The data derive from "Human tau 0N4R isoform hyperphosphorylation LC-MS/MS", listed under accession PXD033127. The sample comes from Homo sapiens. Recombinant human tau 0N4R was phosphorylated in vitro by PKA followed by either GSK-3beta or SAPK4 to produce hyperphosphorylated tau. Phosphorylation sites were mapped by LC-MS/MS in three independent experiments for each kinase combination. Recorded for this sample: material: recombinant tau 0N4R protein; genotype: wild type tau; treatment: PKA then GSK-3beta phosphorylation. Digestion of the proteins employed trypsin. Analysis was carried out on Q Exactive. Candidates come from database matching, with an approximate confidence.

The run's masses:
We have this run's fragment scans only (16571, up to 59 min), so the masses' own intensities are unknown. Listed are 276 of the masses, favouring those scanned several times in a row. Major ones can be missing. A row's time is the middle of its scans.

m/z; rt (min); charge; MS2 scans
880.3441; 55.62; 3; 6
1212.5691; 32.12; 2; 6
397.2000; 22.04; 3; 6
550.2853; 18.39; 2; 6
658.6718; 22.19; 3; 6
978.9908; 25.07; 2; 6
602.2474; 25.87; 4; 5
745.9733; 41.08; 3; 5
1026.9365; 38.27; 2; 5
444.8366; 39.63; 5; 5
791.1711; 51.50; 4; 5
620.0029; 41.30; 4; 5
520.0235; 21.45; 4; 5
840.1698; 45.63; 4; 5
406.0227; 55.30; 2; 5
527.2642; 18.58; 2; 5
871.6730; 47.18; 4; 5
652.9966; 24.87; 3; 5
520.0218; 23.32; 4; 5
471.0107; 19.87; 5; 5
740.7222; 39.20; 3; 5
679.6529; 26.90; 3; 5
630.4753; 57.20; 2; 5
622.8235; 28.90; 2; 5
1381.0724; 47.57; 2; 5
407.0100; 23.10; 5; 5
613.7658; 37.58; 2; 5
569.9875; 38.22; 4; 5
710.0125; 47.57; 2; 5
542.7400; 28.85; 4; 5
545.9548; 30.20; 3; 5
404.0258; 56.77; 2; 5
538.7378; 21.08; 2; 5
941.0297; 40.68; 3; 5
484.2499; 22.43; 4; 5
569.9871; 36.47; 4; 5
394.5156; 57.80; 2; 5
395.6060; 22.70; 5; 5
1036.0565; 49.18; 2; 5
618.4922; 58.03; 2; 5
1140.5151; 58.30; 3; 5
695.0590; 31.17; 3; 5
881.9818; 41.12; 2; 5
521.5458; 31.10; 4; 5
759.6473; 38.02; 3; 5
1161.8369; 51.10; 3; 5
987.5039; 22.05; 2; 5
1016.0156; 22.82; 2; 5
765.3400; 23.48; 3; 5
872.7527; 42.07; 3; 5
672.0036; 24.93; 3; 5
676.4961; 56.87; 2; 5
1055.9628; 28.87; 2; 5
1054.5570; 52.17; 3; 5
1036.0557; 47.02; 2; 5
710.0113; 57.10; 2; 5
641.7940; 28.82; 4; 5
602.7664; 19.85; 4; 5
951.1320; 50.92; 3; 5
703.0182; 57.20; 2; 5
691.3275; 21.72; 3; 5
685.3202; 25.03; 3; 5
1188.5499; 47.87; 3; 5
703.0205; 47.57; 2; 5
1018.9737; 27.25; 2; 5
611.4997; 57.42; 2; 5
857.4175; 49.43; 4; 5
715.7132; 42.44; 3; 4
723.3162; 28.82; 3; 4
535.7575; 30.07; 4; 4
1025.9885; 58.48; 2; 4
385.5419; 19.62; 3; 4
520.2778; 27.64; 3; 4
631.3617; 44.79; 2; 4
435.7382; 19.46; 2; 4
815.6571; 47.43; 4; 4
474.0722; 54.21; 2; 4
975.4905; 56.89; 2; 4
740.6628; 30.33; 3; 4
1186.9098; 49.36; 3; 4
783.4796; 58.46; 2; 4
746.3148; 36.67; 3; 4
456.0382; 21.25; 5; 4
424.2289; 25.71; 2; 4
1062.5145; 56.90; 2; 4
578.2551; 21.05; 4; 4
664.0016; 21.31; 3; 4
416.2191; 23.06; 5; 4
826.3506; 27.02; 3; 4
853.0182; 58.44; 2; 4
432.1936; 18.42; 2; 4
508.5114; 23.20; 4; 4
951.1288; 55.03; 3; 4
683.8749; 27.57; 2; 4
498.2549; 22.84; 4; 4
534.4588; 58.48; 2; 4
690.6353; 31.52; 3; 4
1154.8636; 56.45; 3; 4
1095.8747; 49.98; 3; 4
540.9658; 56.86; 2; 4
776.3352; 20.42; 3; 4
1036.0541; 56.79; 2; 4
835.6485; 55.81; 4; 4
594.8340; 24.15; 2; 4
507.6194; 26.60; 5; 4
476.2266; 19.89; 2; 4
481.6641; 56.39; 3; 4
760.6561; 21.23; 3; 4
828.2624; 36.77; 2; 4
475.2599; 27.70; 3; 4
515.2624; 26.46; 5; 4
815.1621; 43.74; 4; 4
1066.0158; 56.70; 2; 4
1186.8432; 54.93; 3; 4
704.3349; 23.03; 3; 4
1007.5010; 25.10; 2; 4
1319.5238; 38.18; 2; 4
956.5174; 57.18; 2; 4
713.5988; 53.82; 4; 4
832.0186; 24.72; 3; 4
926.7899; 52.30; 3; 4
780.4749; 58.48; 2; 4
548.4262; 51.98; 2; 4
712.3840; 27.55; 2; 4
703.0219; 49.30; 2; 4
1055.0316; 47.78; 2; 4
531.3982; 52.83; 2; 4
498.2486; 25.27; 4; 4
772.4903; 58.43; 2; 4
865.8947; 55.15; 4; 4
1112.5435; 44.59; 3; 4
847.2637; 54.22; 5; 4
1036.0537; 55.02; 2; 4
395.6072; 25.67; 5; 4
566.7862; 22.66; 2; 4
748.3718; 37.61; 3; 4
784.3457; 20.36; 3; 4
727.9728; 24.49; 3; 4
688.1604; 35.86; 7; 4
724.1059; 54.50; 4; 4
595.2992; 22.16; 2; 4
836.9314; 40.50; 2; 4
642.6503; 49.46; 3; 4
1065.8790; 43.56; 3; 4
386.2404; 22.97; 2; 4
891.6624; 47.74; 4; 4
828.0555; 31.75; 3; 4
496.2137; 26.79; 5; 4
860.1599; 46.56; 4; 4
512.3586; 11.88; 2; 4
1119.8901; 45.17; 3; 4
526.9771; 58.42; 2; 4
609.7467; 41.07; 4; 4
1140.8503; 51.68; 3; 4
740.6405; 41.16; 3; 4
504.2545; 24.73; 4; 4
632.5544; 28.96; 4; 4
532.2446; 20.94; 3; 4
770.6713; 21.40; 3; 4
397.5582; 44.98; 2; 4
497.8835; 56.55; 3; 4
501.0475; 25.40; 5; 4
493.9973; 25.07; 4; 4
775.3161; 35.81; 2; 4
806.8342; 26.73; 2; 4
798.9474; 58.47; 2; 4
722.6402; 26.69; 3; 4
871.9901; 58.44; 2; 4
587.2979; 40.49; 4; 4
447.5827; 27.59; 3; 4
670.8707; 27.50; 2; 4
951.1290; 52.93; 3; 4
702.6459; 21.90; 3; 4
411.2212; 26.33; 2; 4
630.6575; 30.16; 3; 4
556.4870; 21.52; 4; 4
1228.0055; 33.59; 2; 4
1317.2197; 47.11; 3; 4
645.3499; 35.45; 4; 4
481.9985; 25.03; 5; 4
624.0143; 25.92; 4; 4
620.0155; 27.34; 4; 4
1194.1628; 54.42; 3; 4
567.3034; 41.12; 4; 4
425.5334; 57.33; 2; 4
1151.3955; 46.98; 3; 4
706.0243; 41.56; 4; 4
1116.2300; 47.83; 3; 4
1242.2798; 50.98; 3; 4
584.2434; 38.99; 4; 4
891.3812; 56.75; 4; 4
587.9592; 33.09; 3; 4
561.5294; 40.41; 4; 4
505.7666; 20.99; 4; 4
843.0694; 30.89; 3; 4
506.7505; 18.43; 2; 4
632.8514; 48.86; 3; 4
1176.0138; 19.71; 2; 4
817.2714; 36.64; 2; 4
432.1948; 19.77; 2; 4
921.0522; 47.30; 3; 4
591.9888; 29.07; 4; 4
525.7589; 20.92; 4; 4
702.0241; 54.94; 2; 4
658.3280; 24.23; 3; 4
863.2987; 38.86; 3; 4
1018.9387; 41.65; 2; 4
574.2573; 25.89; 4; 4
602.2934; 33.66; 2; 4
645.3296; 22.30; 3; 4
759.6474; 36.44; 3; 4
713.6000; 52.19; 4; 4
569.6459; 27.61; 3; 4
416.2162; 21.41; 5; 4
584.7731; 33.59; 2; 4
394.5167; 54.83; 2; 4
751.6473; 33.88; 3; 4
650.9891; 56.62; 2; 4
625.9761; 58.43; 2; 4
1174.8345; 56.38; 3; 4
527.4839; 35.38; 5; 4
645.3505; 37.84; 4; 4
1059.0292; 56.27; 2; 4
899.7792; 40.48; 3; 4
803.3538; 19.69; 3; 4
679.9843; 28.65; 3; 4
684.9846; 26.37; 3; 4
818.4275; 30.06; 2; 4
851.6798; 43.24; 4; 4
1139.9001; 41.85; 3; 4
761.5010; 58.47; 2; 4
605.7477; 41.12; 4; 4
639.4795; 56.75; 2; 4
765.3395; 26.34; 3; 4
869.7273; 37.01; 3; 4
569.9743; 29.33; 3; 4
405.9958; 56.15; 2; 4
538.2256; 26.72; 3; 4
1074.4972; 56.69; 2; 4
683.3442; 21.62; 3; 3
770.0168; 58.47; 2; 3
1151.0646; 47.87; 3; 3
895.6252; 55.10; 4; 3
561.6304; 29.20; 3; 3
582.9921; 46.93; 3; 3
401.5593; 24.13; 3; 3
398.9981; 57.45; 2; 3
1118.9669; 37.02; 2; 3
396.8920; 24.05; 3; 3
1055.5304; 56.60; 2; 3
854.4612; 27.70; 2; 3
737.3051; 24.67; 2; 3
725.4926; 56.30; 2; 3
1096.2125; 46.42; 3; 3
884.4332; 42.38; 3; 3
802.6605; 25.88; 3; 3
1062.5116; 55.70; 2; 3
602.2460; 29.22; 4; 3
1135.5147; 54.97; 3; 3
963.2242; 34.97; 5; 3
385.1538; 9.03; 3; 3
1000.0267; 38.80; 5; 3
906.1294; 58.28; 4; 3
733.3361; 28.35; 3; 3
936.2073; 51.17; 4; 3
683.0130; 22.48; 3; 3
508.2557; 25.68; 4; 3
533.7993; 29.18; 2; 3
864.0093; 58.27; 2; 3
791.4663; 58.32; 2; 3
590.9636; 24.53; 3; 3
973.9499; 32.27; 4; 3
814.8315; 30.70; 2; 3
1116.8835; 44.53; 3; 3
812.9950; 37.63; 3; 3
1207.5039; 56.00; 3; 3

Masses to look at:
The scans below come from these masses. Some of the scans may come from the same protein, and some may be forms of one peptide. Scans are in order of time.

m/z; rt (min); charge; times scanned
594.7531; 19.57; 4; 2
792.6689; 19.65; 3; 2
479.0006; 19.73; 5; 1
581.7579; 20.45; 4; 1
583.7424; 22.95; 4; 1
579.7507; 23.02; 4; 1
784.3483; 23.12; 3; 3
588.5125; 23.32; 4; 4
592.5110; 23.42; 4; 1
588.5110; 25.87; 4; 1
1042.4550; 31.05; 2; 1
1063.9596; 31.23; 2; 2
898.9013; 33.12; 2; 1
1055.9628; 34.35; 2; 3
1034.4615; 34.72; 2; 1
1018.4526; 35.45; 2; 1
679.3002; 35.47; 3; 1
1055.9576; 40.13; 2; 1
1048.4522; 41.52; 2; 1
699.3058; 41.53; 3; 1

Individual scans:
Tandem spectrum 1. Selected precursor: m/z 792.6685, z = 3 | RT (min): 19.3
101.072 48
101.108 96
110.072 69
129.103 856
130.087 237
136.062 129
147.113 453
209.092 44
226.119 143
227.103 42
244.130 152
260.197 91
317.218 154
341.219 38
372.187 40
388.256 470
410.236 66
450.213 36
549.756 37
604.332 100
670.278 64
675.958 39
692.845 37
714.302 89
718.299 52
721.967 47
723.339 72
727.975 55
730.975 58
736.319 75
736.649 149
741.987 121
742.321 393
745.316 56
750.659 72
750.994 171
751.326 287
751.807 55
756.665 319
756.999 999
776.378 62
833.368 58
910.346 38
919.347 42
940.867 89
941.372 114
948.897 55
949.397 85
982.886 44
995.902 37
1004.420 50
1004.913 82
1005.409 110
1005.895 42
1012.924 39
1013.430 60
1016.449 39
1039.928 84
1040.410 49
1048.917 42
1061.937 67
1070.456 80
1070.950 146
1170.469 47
Interpretation: KDQGGYT(ph)MHQDQEGDTDAGLK selected as M+2, probability 55%; alternatively KDQGGY(ph)TMHQDQEGDTDAGLK selected as M+2, probability 35%
Same sequence; the site is what is uncertain.
Source protein: Microtubule-associated protein tau (MAPT, P10636)
What each peak is for the leading candidate: 101.072 (imm. Q), 101.108 (a1), 110.072 (imm. H), 129.103 (y1-H2O), 130.087 (y1-NH3), 147.113 (y1), 226.119 (b2-H2O), 227.103 (b2-NH3), 244.130 (b2), 260.197 (y2), 317.218 (y3), 372.187 (b3), 388.256 (y4), 604.332 (y6), 776.378 (y8), 1016.449 (y10-NH3)

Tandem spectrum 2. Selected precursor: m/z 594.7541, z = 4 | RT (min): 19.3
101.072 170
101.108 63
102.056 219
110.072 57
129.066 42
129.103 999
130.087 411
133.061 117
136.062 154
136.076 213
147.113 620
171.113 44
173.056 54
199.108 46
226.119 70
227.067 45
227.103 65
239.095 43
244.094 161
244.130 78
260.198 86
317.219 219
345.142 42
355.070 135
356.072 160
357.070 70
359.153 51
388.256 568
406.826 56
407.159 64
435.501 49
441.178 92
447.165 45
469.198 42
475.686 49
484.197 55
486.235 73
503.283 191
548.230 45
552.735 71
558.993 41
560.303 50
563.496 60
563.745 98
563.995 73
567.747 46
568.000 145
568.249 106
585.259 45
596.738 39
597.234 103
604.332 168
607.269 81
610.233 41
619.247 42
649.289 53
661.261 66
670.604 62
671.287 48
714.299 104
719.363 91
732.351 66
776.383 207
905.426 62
Interpretation: KDQGGYT(ph)MHQDQEGDTDAGLK selected as M+2, probability 80%; alternatively KDQGGY(ph)TMHQDQEGDTDAGLK selected as M+2, probability 10%
Same sequence; the site is what is uncertain.
Source protein: Microtubule-associated protein tau (MAPT, P10636)
What each peak is for the leading candidate: 101.072 (imm. Q), 101.108 (a1), 102.056 (imm. E), 110.072 (imm. H), 129.066 (AG internal), 129.103 (y1-H2O), 130.087 (y1-NH3), 136.076 (imm. Y), 147.113 (y1), 171.113 (GL internal), 173.056 (GD internal), 226.119 (b2-H2O), 227.103 (b2-NH3), 244.094 (DQ internal), 244.130 (b2), 260.198 (y2), 317.219 (y3), 345.142 (TDAG internal), 388.256 (y4), 486.235 (b5), 503.283 (y5), 604.332 (y6), 649.289 (b6), 719.363 (y7), 776.383 (y8), 905.426 (y9)

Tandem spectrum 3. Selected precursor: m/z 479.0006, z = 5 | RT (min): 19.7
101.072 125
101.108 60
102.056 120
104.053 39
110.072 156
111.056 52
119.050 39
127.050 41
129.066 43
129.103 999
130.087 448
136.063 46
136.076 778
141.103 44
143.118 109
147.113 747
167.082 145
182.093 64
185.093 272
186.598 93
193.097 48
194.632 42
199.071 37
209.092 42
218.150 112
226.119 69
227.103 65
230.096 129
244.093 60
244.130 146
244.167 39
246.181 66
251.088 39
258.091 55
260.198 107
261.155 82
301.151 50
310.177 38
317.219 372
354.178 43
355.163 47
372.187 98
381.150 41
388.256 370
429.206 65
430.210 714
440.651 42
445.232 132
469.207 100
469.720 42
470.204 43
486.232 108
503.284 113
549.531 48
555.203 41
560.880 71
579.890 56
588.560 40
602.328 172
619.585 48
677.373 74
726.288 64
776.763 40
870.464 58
Interpretation: KDQGGYTM(ox)HQDQEGDT(ph)DAGLK selected as M+1, probability 50%; alternatively KDQGGYT(ph)M(ox)HQDQEGDTDAGLK selected as M+1, probability 40%; alternatively KDQGGY(ph)TM(ox)HQDQEGDTDAGLK selected as M+1, probability 5%
Same sequence; the site is what is uncertain.
Source protein: Microtubule-associated protein tau (MAPT, P10636)
What each peak is for the leading candidate: 101.072 (imm. Q), 101.108 (a1), 102.056 (imm. E), 104.053 (imm. M), 110.072 (imm. H), 129.066 (AG internal), 129.103 (y1-H2O), 130.087 (y1-NH3), 136.076 (imm. Y), 147.113 (y1), 186.598 (b3++), 194.632 (y4++), 226.119 (b2-H2O), 227.103 (b2-NH3), 244.093 (DQ internal), 244.130 (b2), 260.198 (y2), 317.219 (y3), 354.178 (b3-H2O), 355.163 (b3-NH3), 372.187 (b3), 381.150 (HQD internal), 388.256 (y4), 429.206 (b4), 486.232 (b5), 503.284 (y5)

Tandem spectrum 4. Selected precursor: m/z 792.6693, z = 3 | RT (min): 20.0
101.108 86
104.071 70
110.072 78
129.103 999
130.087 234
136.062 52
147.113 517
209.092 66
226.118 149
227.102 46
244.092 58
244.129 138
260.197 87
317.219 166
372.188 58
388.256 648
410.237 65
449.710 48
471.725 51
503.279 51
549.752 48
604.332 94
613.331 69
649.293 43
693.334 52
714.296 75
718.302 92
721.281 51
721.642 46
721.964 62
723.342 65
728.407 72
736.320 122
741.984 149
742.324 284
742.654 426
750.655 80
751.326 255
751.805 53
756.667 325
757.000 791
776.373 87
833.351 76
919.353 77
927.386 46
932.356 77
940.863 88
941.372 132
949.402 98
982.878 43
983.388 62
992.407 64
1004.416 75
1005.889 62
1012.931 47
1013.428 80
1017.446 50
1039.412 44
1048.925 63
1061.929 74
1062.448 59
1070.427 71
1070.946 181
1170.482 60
Interpretation: KDQGGYT(ph)MHQDQEGDTDAGLK selected as M+2, probability 85%; alternatively anything else, probability 15%
Source protein: Microtubule-associated protein tau (MAPT, P10636)
What each peak is: 101.108 (a1), 110.072 (imm. H), 129.103 (y1-H2O), 130.087 (y1-NH3), 147.113 (y1), 226.118 (b2-H2O), 227.102 (b2-NH3), 244.092 (DAG internal), 244.129 (b2), 260.197 (y2), 317.219 (y3), 372.188 (b3), 388.256 (y4), 503.279 (y5), 604.332 (y6), 649.293 (b6), 776.373 (y8)

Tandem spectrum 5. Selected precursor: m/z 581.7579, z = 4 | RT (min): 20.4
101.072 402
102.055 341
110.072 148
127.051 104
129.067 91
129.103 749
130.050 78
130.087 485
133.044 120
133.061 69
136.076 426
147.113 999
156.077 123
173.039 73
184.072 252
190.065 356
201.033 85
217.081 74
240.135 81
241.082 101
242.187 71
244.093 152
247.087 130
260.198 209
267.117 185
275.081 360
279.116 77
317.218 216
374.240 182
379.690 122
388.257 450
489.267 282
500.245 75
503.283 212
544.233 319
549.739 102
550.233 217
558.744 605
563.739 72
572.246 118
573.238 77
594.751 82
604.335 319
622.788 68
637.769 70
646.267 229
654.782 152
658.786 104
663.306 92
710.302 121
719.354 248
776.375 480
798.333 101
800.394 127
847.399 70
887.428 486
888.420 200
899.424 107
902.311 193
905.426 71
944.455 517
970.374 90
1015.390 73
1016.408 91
Interpretation: none found

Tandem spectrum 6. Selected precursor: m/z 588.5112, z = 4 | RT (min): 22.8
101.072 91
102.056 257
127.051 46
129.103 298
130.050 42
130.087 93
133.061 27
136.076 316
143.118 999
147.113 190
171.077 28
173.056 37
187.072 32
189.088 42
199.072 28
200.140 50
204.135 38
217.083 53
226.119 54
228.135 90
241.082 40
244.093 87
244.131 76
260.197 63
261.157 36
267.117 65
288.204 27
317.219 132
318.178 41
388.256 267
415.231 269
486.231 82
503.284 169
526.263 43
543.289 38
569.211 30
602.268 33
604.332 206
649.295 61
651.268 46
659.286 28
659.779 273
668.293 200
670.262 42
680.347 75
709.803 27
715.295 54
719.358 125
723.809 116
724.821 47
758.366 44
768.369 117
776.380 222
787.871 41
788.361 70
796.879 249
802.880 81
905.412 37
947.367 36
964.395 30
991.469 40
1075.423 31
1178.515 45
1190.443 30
Interpretation: KDQGGYTM(cam)HQDQEGDTDAGLK, probability 35%; alternatively KDQGGYTMH(cam)QDQEGDTDAGLK, probability 30%; alternatively anything else, probability 35%
Same sequence; the site is what is uncertain.
Source protein: Microtubule-associated protein tau (MAPT, P10636), if the peptide is right
What each peak is for the leading candidate: 101.072 (imm. Q), 102.056 (imm. E), 129.103 (y1-H2O), 130.087 (y1-NH3), 136.076 (imm. Y), 147.113 (y1), 226.119 (b2-H2O), 244.093 (DAG internal), 244.131 (b2), 260.197 (y2), 317.219 (y3), 388.256 (y4), 486.231 (b5), 503.284 (y5), 569.211 (M(cam)HQD internal), 602.268 (b10++), 604.332 (y6), 649.295 (b6), 651.268 (b11-NH3++), 659.779 (b11++), 715.295 (b12-NH3++), 719.358 (y7), 723.809 (b12++), 758.366 (y8-H2O), 776.380 (y8)

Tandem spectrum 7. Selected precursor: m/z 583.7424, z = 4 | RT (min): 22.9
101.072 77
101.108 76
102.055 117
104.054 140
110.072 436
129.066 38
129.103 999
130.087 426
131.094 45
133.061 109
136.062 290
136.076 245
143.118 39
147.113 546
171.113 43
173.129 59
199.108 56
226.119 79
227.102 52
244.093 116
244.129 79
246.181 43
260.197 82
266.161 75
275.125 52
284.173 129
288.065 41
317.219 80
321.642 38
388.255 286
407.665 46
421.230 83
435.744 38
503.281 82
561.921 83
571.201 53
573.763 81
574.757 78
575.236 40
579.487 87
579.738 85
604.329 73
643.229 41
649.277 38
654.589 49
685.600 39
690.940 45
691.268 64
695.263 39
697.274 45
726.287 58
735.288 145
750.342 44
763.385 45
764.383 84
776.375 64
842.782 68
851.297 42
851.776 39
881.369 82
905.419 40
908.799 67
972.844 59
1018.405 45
Interpretation: KDQGGYTMHQDQEGDTDAGLK, carrying a calcium ion in place of two protons (+37.947 Da) at an undetermined site, probability 90%
Source protein: Microtubule-associated protein tau (MAPT, P10636)
What each peak is: 101.072 (imm. Q), 101.108 (a1), 102.055 (imm. E), 104.054 (imm. M), 110.072 (imm. H), 129.066 (AG internal), 129.103 (y1-H2O), 130.087 (y1-NH3), 136.076 (imm. Y), 143.118 (GL-CO internal), 147.113 (y1), 171.113 (GL internal), 226.119 (b2-H2O), 227.102 (b2-NH3), 244.093 (DQ internal), 244.129 (b2), 260.197 (y2), 317.219 (y3), 388.255 (y4), 503.281 (y5), 579.487 (prec-NH3++++), 579.738 (prec-NH3++++ isotope), 604.329 (y6), 726.287 (y13++), 735.288 (y20+++), 750.342 (b7), 776.375 (y8), 905.419 (y9), 972.844 (b17++)

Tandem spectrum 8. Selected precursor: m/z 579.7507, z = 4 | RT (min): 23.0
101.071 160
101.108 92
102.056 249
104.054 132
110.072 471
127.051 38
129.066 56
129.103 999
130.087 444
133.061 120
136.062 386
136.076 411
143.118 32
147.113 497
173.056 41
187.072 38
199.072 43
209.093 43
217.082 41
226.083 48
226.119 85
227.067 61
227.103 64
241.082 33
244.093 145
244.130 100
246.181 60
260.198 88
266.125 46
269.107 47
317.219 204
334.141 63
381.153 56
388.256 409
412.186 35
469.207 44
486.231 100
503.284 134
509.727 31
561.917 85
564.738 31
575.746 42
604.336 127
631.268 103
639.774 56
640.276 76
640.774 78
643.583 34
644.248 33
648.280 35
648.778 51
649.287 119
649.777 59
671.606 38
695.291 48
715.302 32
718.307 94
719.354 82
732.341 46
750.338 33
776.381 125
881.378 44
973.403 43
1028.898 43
Relative to scan 7, the neutral mass is about 15.97 Da lighter. The peaks in common include that scan's b7, y1, y2, y3, y4, y5, y6 and y8. Shifted by that mass, divided by the ion's charge: that scan's y13++ to 718.307.
Interpretation: KDQGGYTMHQDQEGDTDAGLK, carrying a sodium ion in place of a proton (+21.982 Da) at an undetermined site, probability 90%
Source protein: Microtubule-associated protein tau (MAPT, P10636)
What each peak is: 101.071 (imm. Q), 101.108 (a1), 104.054 (imm. M), 110.072 (imm. H), 129.066 (AG internal), 129.103 (y1-H2O), 130.087 (y1-NH3), 136.076 (imm. Y), 147.113 (y1), 173.056 (GD internal), 187.072 (DA internal), 199.072 (DT-H2O internal), 217.082 (DT internal), 226.119 (b2-H2O), 227.103 (b2-NH3), 244.093 (DQ internal), 244.130 (b2), 260.198 (y2), 266.125 (HQ internal), 269.107 (MH internal), 317.219 (y3), 381.153 (HQD internal), 388.256 (y4), 412.186 (b4-NH3), 469.207 (b5-NH3), 486.231 (b5), 503.284 (y5), 509.727 (b9++), 604.336 (y6), 631.268 (b11++), 640.774 (y12-H2O++), 643.583 (b17+++), 649.287 (b6), 649.777 (y12++), 695.291 (b12++), 718.307 (y13++), 719.354 (y7), 732.341 (b7-H2O), 750.338 (b7), 776.381 (y8), 881.378 (b8), 1028.898 (b19++)

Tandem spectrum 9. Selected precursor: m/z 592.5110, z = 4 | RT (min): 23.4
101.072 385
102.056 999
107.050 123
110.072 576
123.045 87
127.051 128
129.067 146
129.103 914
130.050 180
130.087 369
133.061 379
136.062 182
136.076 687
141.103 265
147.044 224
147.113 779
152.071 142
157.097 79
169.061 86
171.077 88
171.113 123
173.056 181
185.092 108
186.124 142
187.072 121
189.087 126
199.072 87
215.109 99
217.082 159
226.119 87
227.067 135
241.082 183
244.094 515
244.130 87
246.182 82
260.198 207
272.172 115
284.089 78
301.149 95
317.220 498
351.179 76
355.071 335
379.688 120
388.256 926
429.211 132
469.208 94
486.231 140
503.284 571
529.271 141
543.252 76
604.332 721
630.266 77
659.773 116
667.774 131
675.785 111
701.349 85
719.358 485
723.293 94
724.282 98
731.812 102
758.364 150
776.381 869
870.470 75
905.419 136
Relative to scan 7, this peptide measures about 35.07 Da heavier. Shared peaks include that scan's y1, y2, y3, y4, y5, y6, y8 and y9.
Interpretation: (cam)-KDQGGYTM(ox)HQDQEGDTDAGLK, probability 65%; alternatively K(cam)DQGGYTM(ox)HQDQEGDTDAGLK, probability 5%; alternatively anything else, probability 30%
Same sequence; the site is what is uncertain.
Source protein: Microtubule-associated protein tau (MAPT, P10636), if the peptide is right
What each peak is for the leading candidate: 101.072 (imm. Q), 102.056 (imm. E), 110.072 (imm. H), 129.067 (AG internal), 129.103 (y1-H2O), 130.087 (y1-NH3), 136.076 (imm. Y), 147.113 (y1), 169.061 (EG-H2O internal), 171.113 (GL internal), 173.056 (GD internal), 186.124 (b1), 187.072 (EG internal), 189.087 (DT-CO internal), 199.072 (DT-H2O internal), 215.109 (b3++), 217.082 (DT internal), 244.094 (DQ internal), 260.198 (y2), 301.149 (b2), 317.220 (y3), 351.179 (y7-H2O++), 379.688 (y8-H2O++), 388.256 (y4), 429.211 (b3), 469.208 (b4-NH3), 486.231 (b4), 503.284 (y5), 543.252 (b5), 604.332 (y6), 667.774 (b11++), 701.349 (y7-H2O), 719.358 (y7), 723.293 (b12-NH3++), 731.812 (b12++), 758.364 (y8-H2O), 776.381 (y8), 905.419 (y9)

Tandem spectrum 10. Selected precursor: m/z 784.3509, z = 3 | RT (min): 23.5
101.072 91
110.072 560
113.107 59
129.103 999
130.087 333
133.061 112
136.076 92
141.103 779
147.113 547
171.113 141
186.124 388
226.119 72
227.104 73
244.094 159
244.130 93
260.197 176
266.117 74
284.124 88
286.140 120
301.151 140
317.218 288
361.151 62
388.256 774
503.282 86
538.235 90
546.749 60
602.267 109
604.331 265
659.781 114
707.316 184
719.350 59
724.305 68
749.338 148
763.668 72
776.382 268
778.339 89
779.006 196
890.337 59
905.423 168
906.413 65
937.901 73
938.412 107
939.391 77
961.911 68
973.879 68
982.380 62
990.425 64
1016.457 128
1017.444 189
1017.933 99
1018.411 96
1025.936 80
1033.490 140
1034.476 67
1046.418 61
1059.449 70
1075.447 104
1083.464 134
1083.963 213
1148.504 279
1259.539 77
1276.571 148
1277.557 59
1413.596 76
Interpretation: (cam)-KDQGGYTMHQDQEGDTDAGLK, probability 45%; alternatively K(cam)DQGGYTMHQDQEGDTDAGLK, probability 20%; alternatively anything else, probability 35%
Same sequence; the site is what is uncertain.
Source protein: Microtubule-associated protein tau (MAPT, P10636), if the peptide is right
What each peak is for the leading candidate: 101.072 (imm. Q), 110.072 (imm. H), 129.103 (y1-H2O), 130.087 (y1-NH3), 136.076 (imm. Y), 147.113 (y1), 171.113 (GL internal), 186.124 (b1), 244.094 (DQ internal), 260.197 (y2), 284.124 (b2-NH3), 301.151 (b2), 317.218 (y3), 388.256 (y4), 503.282 (y5), 538.235 (b9++), 602.267 (b10++), 604.331 (y6), 659.781 (b11++), 707.316 (y13++), 719.350 (y7), 776.382 (y8), 778.339 (prec-H2O+++), 905.423 (y9), 938.412 (b8), 961.911 (y18++), 973.879 (b17-NH3++), 982.380 (b17++), 1016.457 (y10-NH3), 1017.444 (y19-NH3++), 1025.936 (y19++), 1033.490 (y10), 1046.418 (b19++), 1075.447 (b9), 1083.464 (y20++), 1083.963 (y20++ isotope), 1148.504 (y11), 1259.539 (y12-NH3), 1276.571 (y12)

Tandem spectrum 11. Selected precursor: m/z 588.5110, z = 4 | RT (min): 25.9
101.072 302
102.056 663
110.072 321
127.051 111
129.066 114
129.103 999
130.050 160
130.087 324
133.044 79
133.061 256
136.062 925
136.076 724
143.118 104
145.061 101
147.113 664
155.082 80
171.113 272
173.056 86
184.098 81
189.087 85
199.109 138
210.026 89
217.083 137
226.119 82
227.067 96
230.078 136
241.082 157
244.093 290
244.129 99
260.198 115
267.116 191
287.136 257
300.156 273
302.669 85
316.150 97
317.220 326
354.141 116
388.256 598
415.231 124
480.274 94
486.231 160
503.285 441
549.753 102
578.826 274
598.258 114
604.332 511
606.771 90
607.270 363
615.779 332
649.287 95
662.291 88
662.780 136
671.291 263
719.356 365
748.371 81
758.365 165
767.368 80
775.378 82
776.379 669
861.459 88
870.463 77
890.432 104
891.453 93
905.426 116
Interpretation: KDQGGYTM(cam)HQDQEGDTDAGLK, probability 30%; alternatively KDQGGYTMH(cam)QDQEGDTDAGLK, probability 30%; alternatively KDQGGYTMHQD(cam)QEGDTDAGLK, probability 10%; alternatively anything else, probability 30%
Same sequence; the site is what is uncertain.
Source protein: Microtubule-associated protein tau (MAPT, P10636), if the peptide is right
What each peak is for the leading candidate: 101.072 (imm. Q), 102.056 (imm. E), 110.072 (imm. H), 129.066 (AG internal), 129.103 (y1-H2O), 130.087 (y1-NH3), 136.076 (imm. Y), 143.118 (GL-CO internal), 145.061 (GD-CO internal), 147.113 (y1), 171.113 (GL internal), 173.056 (GD internal), 189.087 (DT-CO internal), 217.083 (DT internal), 226.119 (b2-H2O), 244.093 (DQ internal), 244.129 (b2), 260.198 (y2), 302.669 (y6++), 316.150 (b6-H2O++), 317.220 (y3), 388.256 (y4), 486.231 (b5), 503.285 (y5), 604.332 (y6), 719.356 (y7), 758.365 (y8-H2O), 776.379 (y8), 905.426 (y9)

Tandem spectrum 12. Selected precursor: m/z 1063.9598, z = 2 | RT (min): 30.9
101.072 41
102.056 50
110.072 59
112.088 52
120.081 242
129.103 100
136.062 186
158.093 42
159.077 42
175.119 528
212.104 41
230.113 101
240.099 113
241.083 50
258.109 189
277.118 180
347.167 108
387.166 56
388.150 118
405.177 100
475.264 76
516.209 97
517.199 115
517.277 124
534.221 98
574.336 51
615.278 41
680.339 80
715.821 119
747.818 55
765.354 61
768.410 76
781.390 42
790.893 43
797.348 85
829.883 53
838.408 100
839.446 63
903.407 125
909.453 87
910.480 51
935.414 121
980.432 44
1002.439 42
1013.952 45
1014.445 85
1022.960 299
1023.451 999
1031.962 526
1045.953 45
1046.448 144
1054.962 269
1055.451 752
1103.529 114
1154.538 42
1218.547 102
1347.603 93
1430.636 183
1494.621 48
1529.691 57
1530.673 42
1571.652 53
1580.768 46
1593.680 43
Interpretation: QEFEVM(ox)EDH(cam)AGTYGLGDR, probability 90%
Source protein: Microtubule-associated protein tau (MAPT, P10636)
What each peak is: 101.072 (a1), 102.056 (imm. E), 110.072 (imm. H), 112.088 (imm. R-NH3), 120.081 (imm. F), 158.093 (y1-NH3), 159.077 (GT internal), 175.119 (y1), 230.113 (a2), 240.099 (b2-H2O), 241.083 (b2-NH3), 258.109 (b2), 277.118 (EF internal), 347.167 (y3), 387.166 (b3-H2O), 388.150 (b3-NH3), 405.177 (b3), 516.209 (b4-H2O), 517.199 (b4-NH3), 517.277 (y5), 534.221 (b4), 615.278 (b5-H2O), 680.339 (y6), 715.821 (y13-CH4SO++), 747.818 (y13++), 765.354 (y14-CH4SO++), 781.390 (y7), 797.348 (y14++), 838.408 (y8), 903.407 (y16-CH4SO++), 909.453 (y9), 935.414 (y16++), 1031.962 (prec-CH4SO++), 1054.962 (prec-H2O++), 1055.451 (prec-NH3++), 1103.529 (y10), 1218.547 (y11), 1347.603 (y12), 1430.636 (y13-CH4SO), 1494.621 (y13), 1593.680 (y14)

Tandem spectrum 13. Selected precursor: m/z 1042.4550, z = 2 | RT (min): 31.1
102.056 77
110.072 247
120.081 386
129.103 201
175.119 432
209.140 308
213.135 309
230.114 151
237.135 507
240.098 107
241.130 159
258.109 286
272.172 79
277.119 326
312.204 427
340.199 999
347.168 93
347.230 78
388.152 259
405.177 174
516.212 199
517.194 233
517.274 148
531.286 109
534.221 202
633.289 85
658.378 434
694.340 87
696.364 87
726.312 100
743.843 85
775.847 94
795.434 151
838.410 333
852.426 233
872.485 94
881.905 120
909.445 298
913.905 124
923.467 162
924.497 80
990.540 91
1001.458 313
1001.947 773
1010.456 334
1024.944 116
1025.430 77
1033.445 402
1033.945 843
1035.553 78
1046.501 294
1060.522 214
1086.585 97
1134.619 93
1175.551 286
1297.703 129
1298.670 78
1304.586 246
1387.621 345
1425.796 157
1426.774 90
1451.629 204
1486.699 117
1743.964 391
Interpretation: no confident match

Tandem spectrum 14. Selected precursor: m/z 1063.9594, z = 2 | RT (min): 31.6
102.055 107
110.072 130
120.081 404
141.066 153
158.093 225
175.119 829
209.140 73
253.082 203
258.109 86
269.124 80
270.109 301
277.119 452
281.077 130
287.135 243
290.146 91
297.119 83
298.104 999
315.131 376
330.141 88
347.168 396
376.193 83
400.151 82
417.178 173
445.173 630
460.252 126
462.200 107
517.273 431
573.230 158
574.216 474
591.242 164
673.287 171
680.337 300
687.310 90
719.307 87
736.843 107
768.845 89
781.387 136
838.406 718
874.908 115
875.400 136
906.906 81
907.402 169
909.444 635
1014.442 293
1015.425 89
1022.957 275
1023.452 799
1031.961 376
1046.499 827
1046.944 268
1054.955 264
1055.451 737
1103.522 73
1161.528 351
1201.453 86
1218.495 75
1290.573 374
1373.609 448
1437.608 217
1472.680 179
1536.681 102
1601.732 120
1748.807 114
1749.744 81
The same precursor as scan 12. A modification may sit on another residue here, which would move the fragments between the two sites. Recurring here: scan 12's y1, y3, y5, y6, y7, y8 and y9.
Interpretation: QE(cam)FEVM(ox)EDHAGTYGLGDR, probability 65%; alternatively anything else, probability 35%
Source protein: Microtubule-associated protein tau (MAPT, P10636), if the peptide is right
What each peak is: 102.055 (imm. E), 110.072 (imm. H), 120.081 (imm. F), 158.093 (y1-NH3), 175.119 (y1), 277.119 (FE internal), 287.135 (a2), 290.146 (y2), 297.119 (b2-H2O), 298.104 (b2-NH3), 315.131 (b2), 330.141 (y3-NH3), 347.168 (y3), 445.173 (b3-NH3), 460.252 (y4), 462.200 (b3), 517.273 (y5), 573.230 (b4-H2O), 574.216 (b4-NH3), 591.242 (b4), 673.287 (b5-NH3), 680.337 (y6), 687.310 (y13-CH4SO++), 719.307 (y13++), 736.843 (y14-CH4SO++), 768.845 (y14++), 781.387 (y7), 838.406 (y8), 906.906 (y16++), 907.402 (y16++ isotope), 909.444 (y9), 1031.961 (prec-CH4SO++), 1046.499 (y10), 1054.955 (prec-H2O++), 1055.451 (prec-NH3++), 1161.528 (y11), 1201.453 (b9-NH3), 1290.573 (y12), 1373.609 (y13-CH4SO), 1437.608 (y13), 1472.680 (y14-CH4SO), 1536.681 (y14), 1601.732 (y15-CH4SO)

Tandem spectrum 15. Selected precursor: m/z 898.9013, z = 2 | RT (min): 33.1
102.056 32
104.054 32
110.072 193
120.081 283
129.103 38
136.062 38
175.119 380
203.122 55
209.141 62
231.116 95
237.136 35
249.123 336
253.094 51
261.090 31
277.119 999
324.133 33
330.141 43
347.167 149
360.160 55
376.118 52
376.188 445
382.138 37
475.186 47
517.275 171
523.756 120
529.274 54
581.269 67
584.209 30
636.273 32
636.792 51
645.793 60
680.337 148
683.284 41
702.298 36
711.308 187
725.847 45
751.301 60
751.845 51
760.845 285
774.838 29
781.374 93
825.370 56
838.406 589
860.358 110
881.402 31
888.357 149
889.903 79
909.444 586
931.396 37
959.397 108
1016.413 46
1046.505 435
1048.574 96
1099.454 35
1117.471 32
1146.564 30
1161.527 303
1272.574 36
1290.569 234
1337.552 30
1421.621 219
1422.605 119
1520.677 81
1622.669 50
Against scan 12, the neutral mass is about 330.12 Da lighter. The peaks in common include scan 12's y1, y3, y5, y6, y7, y8 and y9.
Interpretation: FEVMEDHAGTYGLGDR, probability 99%
Source protein: Microtubule-associated protein tau (MAPT, P10636)
What each peak is: 102.056 (imm. E), 104.054 (imm. M), 110.072 (imm. H), 120.081 (imm. F), 175.119 (y1), 203.122 (VM-CO internal), 231.116 (VM internal), 249.123 (a2), 253.094 (DH internal), 261.090 (ME internal), 277.119 (b2), 324.133 (DHA internal), 330.141 (y3-NH3), 347.167 (y3), 360.160 (EVM internal), 376.118 (MED internal), 376.188 (b3), 382.138 (EDH internal), 475.186 (VMED internal), 517.275 (y5), 523.756 (y10++), 581.269 (y11++), 636.273 (b5), 636.792 (y12-H2O++), 645.793 (y12++), 680.337 (y6), 702.298 (y13-H2O++), 711.308 (y13++), 751.301 (b6), 751.845 (y14-H2O++), 760.845 (y14++), 781.374 (y7), 825.370 (y15++), 838.406 (y8), 860.358 (a7), 888.357 (b7), 889.903 (prec-H2O++), 909.444 (y9), 931.396 (a8), 959.397 (b8), 1016.413 (b9), 1046.505 (y10), 1099.454 (b10-H2O), 1117.471 (b10), 1161.527 (y11), 1272.574 (y12-H2O), 1290.569 (y12), 1337.552 (b12), 1421.621 (y13), 1520.677 (y14), 1622.669 (b15)

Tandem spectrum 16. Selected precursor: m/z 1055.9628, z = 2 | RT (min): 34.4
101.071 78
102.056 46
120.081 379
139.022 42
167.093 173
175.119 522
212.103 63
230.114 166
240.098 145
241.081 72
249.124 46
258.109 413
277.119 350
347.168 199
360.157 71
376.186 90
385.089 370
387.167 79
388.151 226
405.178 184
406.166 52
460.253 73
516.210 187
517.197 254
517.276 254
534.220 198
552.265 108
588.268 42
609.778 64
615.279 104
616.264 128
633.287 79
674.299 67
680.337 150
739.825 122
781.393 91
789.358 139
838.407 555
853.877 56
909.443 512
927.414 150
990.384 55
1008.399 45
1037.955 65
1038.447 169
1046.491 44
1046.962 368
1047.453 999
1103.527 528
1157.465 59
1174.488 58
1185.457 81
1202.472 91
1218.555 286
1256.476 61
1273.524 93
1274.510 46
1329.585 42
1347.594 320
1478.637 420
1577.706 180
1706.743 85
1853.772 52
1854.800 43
Compared with scan 12, this peptide measures about 15.99 Da lighter. Shared peaks include that scan's y5, y6, y7, y8, y9, y10, y11 and y12. Moved by the same mass, divided by the ion's charge: that scan's y13 to 1478.637, y13++ to 739.825, y14 to 1577.706, y14++ to 789.358, y16++ to 927.414.
Interpretation: QEFEVMEDH(cam)AGTYGLGDR, probability 90%
Source protein: Microtubule-associated protein tau (MAPT, P10636)
What each peak is: 101.071 (a1), 102.056 (imm. E), 120.081 (imm. F), 175.119 (y1), 230.114 (a2), 240.098 (b2-H2O), 241.081 (b2-NH3), 249.124 (EF-CO internal), 258.109 (b2), 277.119 (EF internal), 347.168 (y3), 360.157 (EVM internal), 376.186 (FEV internal), 387.167 (b3-H2O), 388.151 (b3-NH3), 405.178 (b3), 460.253 (y4), 516.210 (b4-H2O), 517.197 (b4-NH3), 517.276 (y5), 534.220 (b4), 552.265 (y10++), 609.778 (y11++), 615.279 (b5-H2O), 616.264 (b5-NH3), 633.287 (b5), 674.299 (y12++), 680.337 (y6), 739.825 (y13++), 781.393 (y7), 789.358 (y14++), 838.407 (y8), 853.877 (y15++), 909.443 (y9), 927.414 (y16++), 990.384 (b8-H2O), 1008.399 (b8), 1046.962 (prec-H2O++), 1047.453 (prec-NH3++), 1103.527 (y10), 1174.488 (a9), 1185.457 (b9-NH3), 1202.472 (b9), 1218.555 (y11), 1273.524 (b10), 1329.585 (y12-H2O), 1347.594 (y12), 1478.637 (y13), 1577.706 (y14), 1706.743 (y15)

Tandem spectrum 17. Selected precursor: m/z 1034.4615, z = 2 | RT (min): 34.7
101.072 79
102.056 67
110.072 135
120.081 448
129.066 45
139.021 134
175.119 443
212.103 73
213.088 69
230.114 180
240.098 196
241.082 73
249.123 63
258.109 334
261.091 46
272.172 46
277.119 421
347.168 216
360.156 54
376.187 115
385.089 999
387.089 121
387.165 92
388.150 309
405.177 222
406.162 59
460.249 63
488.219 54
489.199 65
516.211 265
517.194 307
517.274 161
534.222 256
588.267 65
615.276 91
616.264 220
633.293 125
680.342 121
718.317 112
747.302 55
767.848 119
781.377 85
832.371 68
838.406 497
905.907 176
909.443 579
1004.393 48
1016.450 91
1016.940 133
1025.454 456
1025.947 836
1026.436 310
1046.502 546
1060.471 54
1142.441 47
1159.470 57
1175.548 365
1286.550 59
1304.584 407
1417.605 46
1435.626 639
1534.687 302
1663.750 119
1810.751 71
Interpretation: no reliable match

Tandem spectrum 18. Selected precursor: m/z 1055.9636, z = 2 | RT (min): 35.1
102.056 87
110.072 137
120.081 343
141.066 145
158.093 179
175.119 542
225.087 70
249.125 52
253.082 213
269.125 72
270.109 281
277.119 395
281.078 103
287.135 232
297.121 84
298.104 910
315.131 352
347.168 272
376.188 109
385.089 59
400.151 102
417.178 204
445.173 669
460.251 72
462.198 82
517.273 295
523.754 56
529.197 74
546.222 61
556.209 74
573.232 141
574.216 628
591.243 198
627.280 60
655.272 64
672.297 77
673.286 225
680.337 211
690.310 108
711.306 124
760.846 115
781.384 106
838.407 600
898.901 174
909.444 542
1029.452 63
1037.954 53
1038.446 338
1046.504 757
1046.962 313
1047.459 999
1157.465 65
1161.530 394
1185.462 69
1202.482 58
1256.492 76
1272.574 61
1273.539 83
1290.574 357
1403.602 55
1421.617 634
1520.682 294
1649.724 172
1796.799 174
The same precursor as scan 16. A modification may sit on another residue here, which would move the fragments between the two sites. Recurring here: that scan's y1, y3, y4, y5, y6, y7, y8 and y9.
Interpretation: QE(cam)FEVMEDHAGTYGLGDR, probability 65%; alternatively anything else, probability 35%
Source protein: Microtubule-associated protein tau (MAPT, P10636), if the peptide is right
What each peak is: 102.056 (imm. E), 110.072 (imm. H), 120.081 (imm. F), 158.093 (y1-NH3), 175.119 (y1), 249.125 (FE-CO internal), 277.119 (FE internal), 287.135 (a2), 297.121 (b2-H2O), 298.104 (b2-NH3), 315.131 (b2), 347.168 (y3), 376.188 (FEV internal), 445.173 (b3-NH3), 460.251 (y4), 462.198 (b3), 517.273 (y5), 523.754 (y10++), 573.232 (b4-H2O), 574.216 (b4-NH3), 591.243 (b4), 672.297 (b5-H2O), 673.286 (b5-NH3), 680.337 (y6), 690.310 (b5), 711.306 (y13++), 760.846 (y14++), 781.384 (y7), 838.407 (y8), 898.901 (y16++), 909.444 (y9), 1046.504 (y10), 1046.962 (prec-H2O++), 1047.459 (prec-NH3++), 1161.530 (y11), 1185.462 (b9-NH3), 1202.482 (b9), 1256.492 (b10-NH3), 1272.574 (y12-H2O), 1290.574 (y12), 1403.602 (y13-H2O), 1421.617 (y13), 1520.682 (y14), 1649.724 (y15), 1796.799 (y16)

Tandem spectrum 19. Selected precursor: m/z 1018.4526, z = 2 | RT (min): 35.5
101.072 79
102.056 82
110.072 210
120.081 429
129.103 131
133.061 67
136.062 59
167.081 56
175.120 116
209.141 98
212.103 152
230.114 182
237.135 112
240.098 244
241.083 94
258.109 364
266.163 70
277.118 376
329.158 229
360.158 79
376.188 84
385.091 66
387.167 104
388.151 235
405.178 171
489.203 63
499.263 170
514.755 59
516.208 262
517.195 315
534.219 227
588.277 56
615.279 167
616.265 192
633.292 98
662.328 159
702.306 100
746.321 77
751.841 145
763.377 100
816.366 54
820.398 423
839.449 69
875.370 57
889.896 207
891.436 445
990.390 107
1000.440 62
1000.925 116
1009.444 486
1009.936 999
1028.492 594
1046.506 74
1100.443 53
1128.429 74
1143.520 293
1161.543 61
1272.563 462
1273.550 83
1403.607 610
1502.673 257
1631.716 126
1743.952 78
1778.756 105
Interpretation: unknown

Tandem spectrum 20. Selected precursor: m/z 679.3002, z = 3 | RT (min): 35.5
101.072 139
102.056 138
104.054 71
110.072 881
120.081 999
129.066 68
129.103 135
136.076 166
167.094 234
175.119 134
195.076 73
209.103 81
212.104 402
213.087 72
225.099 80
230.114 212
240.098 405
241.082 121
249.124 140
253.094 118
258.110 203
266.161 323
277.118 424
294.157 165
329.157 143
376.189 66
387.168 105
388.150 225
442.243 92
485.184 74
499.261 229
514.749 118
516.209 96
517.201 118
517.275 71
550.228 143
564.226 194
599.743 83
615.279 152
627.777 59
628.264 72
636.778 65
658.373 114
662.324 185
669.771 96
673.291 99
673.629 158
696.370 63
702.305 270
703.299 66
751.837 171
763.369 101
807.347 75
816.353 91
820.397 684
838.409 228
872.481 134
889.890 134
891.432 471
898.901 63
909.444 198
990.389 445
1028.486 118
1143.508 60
Interpretation: unidentified

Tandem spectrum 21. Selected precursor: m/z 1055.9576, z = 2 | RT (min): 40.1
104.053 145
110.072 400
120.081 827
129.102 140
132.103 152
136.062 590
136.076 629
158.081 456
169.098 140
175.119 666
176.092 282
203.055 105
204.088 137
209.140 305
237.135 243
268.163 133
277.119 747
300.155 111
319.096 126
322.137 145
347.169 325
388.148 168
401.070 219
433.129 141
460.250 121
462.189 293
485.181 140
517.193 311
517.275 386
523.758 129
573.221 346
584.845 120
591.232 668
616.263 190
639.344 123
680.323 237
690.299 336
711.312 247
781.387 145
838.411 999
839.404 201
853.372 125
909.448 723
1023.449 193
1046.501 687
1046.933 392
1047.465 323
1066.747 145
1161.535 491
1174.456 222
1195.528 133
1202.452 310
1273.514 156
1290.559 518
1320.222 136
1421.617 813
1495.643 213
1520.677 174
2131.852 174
Interpretation: QEFE(cam)VMEDHAGTYGLGDR, probability 40%; alternatively (cam)-QEFEVMEDHAGTYGLGDR, probability 20%; alternatively QE(cam)FEVMEDHAGTYGLGDR, probability 10%; alternatively anything else, probability 30%
Same sequence; the site is what is uncertain.
Source protein: Microtubule-associated protein tau (MAPT, P10636), if the peptide is right
What each peak is for the leading candidate: 104.053 (imm. M), 110.072 (imm. H), 120.081 (imm. F), 136.076 (imm. Y), 175.119 (y1), 277.119 (EF internal), 347.169 (y3), 388.148 (b3-NH3), 460.250 (y4), 517.275 (y5), 523.758 (y10++), 573.221 (b4-H2O), 591.232 (b4), 680.323 (y6), 690.299 (b5), 711.312 (y13++), 781.387 (y7), 838.411 (y8), 909.448 (y9), 1046.501 (y10), 1047.465 (prec-NH3++), 1161.535 (y11), 1273.514 (b10), 1290.559 (y12), 1421.617 (y13), 1520.677 (y14)

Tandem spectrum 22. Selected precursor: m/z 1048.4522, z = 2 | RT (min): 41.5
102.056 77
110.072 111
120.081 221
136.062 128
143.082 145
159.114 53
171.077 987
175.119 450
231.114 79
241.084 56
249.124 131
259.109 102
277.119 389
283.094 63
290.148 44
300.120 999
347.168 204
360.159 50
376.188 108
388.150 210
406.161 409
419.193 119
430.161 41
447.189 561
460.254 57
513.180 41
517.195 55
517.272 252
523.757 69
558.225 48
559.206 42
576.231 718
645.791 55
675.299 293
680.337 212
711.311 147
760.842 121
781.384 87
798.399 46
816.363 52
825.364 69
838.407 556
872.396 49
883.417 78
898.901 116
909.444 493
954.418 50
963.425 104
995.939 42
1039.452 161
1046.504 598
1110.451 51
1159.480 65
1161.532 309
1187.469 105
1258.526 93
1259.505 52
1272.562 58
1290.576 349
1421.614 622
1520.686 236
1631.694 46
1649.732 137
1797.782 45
Relative to scan 16, this peptide measures about 15.02 Da lighter. Recurring here: scan 16's y1, y3, y4, y5, y6, y7, y8 and y9. Moved by the same mass: that scan's b9 to 1187.469.
Interpretation: (ac)-QEFEVMEDHAGTYGLGDR, probability 90%
Source protein: Microtubule-associated protein tau (MAPT, P10636)
What each peak is: 102.056 (imm. E), 110.072 (imm. H), 120.081 (imm. F), 143.082 (a1), 171.077 (b1), 175.119 (y1), 249.124 (EF-CO internal), 259.109 (EF-H2O internal), 277.119 (EF internal), 283.094 (b2-NH3), 290.148 (y2), 300.120 (b2), 347.168 (y3), 360.159 (EVM internal), 376.188 (FEV internal), 388.150 (EFE-H2O internal), 406.161 (EFE internal), 419.193 (a3), 430.161 (b3-NH3), 447.189 (b3), 460.254 (y4), 513.180 (MEDH internal), 517.272 (y5), 523.757 (y10++), 558.225 (b4-H2O), 559.206 (b4-NH3), 576.231 (b4), 645.791 (y12++), 675.299 (b5), 680.337 (y6), 711.311 (y13++), 760.842 (y14++), 781.384 (y7), 816.363 (y15-H2O++), 825.364 (y15++), 838.407 (y8), 898.901 (y16++), 909.444 (y9), 954.418 (y17-H2O++), 963.425 (y17++), 1039.452 (prec-H2O++), 1046.504 (y10), 1159.480 (a9), 1161.532 (y11), 1187.469 (b9), 1272.562 (y12-H2O), 1290.576 (y12), 1421.614 (y13), 1520.686 (y14), 1649.732 (y15)

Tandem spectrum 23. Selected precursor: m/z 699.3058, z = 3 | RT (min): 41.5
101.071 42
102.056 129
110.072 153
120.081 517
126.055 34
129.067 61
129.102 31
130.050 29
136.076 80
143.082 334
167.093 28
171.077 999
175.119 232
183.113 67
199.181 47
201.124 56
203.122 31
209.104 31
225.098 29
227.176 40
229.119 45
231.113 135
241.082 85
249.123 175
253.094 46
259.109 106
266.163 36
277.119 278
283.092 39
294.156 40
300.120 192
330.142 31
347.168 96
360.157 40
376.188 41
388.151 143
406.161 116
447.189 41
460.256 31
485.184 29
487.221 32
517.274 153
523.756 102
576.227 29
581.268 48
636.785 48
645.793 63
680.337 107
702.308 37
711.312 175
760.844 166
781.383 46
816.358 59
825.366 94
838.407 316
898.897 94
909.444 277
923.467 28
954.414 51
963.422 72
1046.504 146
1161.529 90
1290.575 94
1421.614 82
Same neutral mass as scan 22, at another charge and at about the same time. Shared peaks include scan 22's y12, y12++, y13, y13++, y14++, y15++, y16++ and y17++.
Interpretation: (ac)-QEFEVMEDHAGTYGLGDR, probability 90%
Source protein: Microtubule-associated protein tau (MAPT, P10636)
What each peak is: 101.071 (imm. Q), 102.056 (imm. E), 110.072 (imm. H), 120.081 (imm. F), 129.067 (AG internal), 136.076 (imm. Y), 143.082 (a1), 171.077 (b1), 175.119 (y1), 201.124 (EV-CO internal), 209.104 (HA internal), 225.098 (DH-CO internal), 229.119 (EV internal), 249.123 (EF-CO internal), 253.094 (DH internal), 259.109 (EF-H2O internal), 277.119 (EF internal), 283.092 (b2-NH3), 300.120 (b2), 330.142 (y3-NH3), 347.168 (y3), 360.157 (EVM internal), 376.188 (FEV internal), 388.151 (EFE-H2O internal), 406.161 (EFE internal), 447.189 (b3), 460.256 (y4), 517.274 (y5), 523.756 (y10++), 576.227 (b4), 581.268 (y11++), 636.785 (y12-H2O++), 645.793 (y12++), 680.337 (y6), 702.308 (y13-H2O++), 711.312 (y13++), 760.844 (y14++), 781.383 (y7), 816.358 (y15-H2O++), 825.366 (y15++), 838.407 (y8), 898.897 (y16++), 909.444 (y9), 954.414 (y17-H2O++), 963.422 (y17++), 1046.504 (y10), 1161.529 (y11), 1290.575 (y12), 1421.614 (y13)

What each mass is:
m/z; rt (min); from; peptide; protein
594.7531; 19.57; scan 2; KDQGGYT(ph)MHQDQEGDTDAGLK selected as M+2 (site uncertain); MAPT
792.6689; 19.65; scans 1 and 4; KDQGGYT(ph)MHQDQEGDTDAGLK selected as M+2; MAPT
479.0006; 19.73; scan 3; KDQGGYTM(ox)HQDQEGDT(ph)DAGLK selected as M+1 (site uncertain); MAPT
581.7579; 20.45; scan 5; no label; -
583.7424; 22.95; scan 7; KDQGGYTMHQDQEGDTDAGLK plus a calcium ion in place of two protons (+37.947 Da), site not determined; MAPT
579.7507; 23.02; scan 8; KDQGGYTMHQDQEGDTDAGLK with a sodium ion in place of a proton (+21.982 Da); the site is not settled; MAPT
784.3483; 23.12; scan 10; (cam)-KDQGGYTMHQDQEGDTDAGLK (only a guess); MAPT, if the peptide is right
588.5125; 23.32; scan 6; KDQGGYTM(cam)HQDQEGDTDAGLK (only a guess); MAPT, if the peptide is right
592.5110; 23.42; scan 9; (cam)-KDQGGYTM(ox)HQDQEGDTDAGLK (uncertain); MAPT, if the peptide is right
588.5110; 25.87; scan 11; KDQGGYTM(cam)HQDQEGDTDAGLK (only a guess); MAPT, if the peptide is right
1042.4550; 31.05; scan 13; no label; -
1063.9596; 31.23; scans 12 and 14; QEFEVM(ox)EDH(cam)AGTYGLGDR; MAPT
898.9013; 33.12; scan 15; FEVMEDHAGTYGLGDR; MAPT
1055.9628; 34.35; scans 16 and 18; QEFEVMEDH(cam)AGTYGLGDR; MAPT
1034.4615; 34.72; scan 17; no label; -
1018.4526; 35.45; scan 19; no label; -
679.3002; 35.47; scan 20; no label; -
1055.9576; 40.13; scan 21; QEFE(cam)VMEDHAGTYGLGDR (only a guess); MAPT, if the peptide is right
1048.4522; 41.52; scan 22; (ac)-QEFEVMEDHAGTYGLGDR; MAPT
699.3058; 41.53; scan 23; (ac)-QEFEVMEDHAGTYGLGDR; MAPT

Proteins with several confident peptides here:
- Scans 1, 2, 3, 4, 7, 8, 12, 15, 16, 22 and 23: 3 peptides of Microtubule-associated protein tau (MAPT, P10636). These scans cover residues 6-44 of its 758 residues. Scans 6, 9, 10, 11, 14, 18 and 21 may belong here too.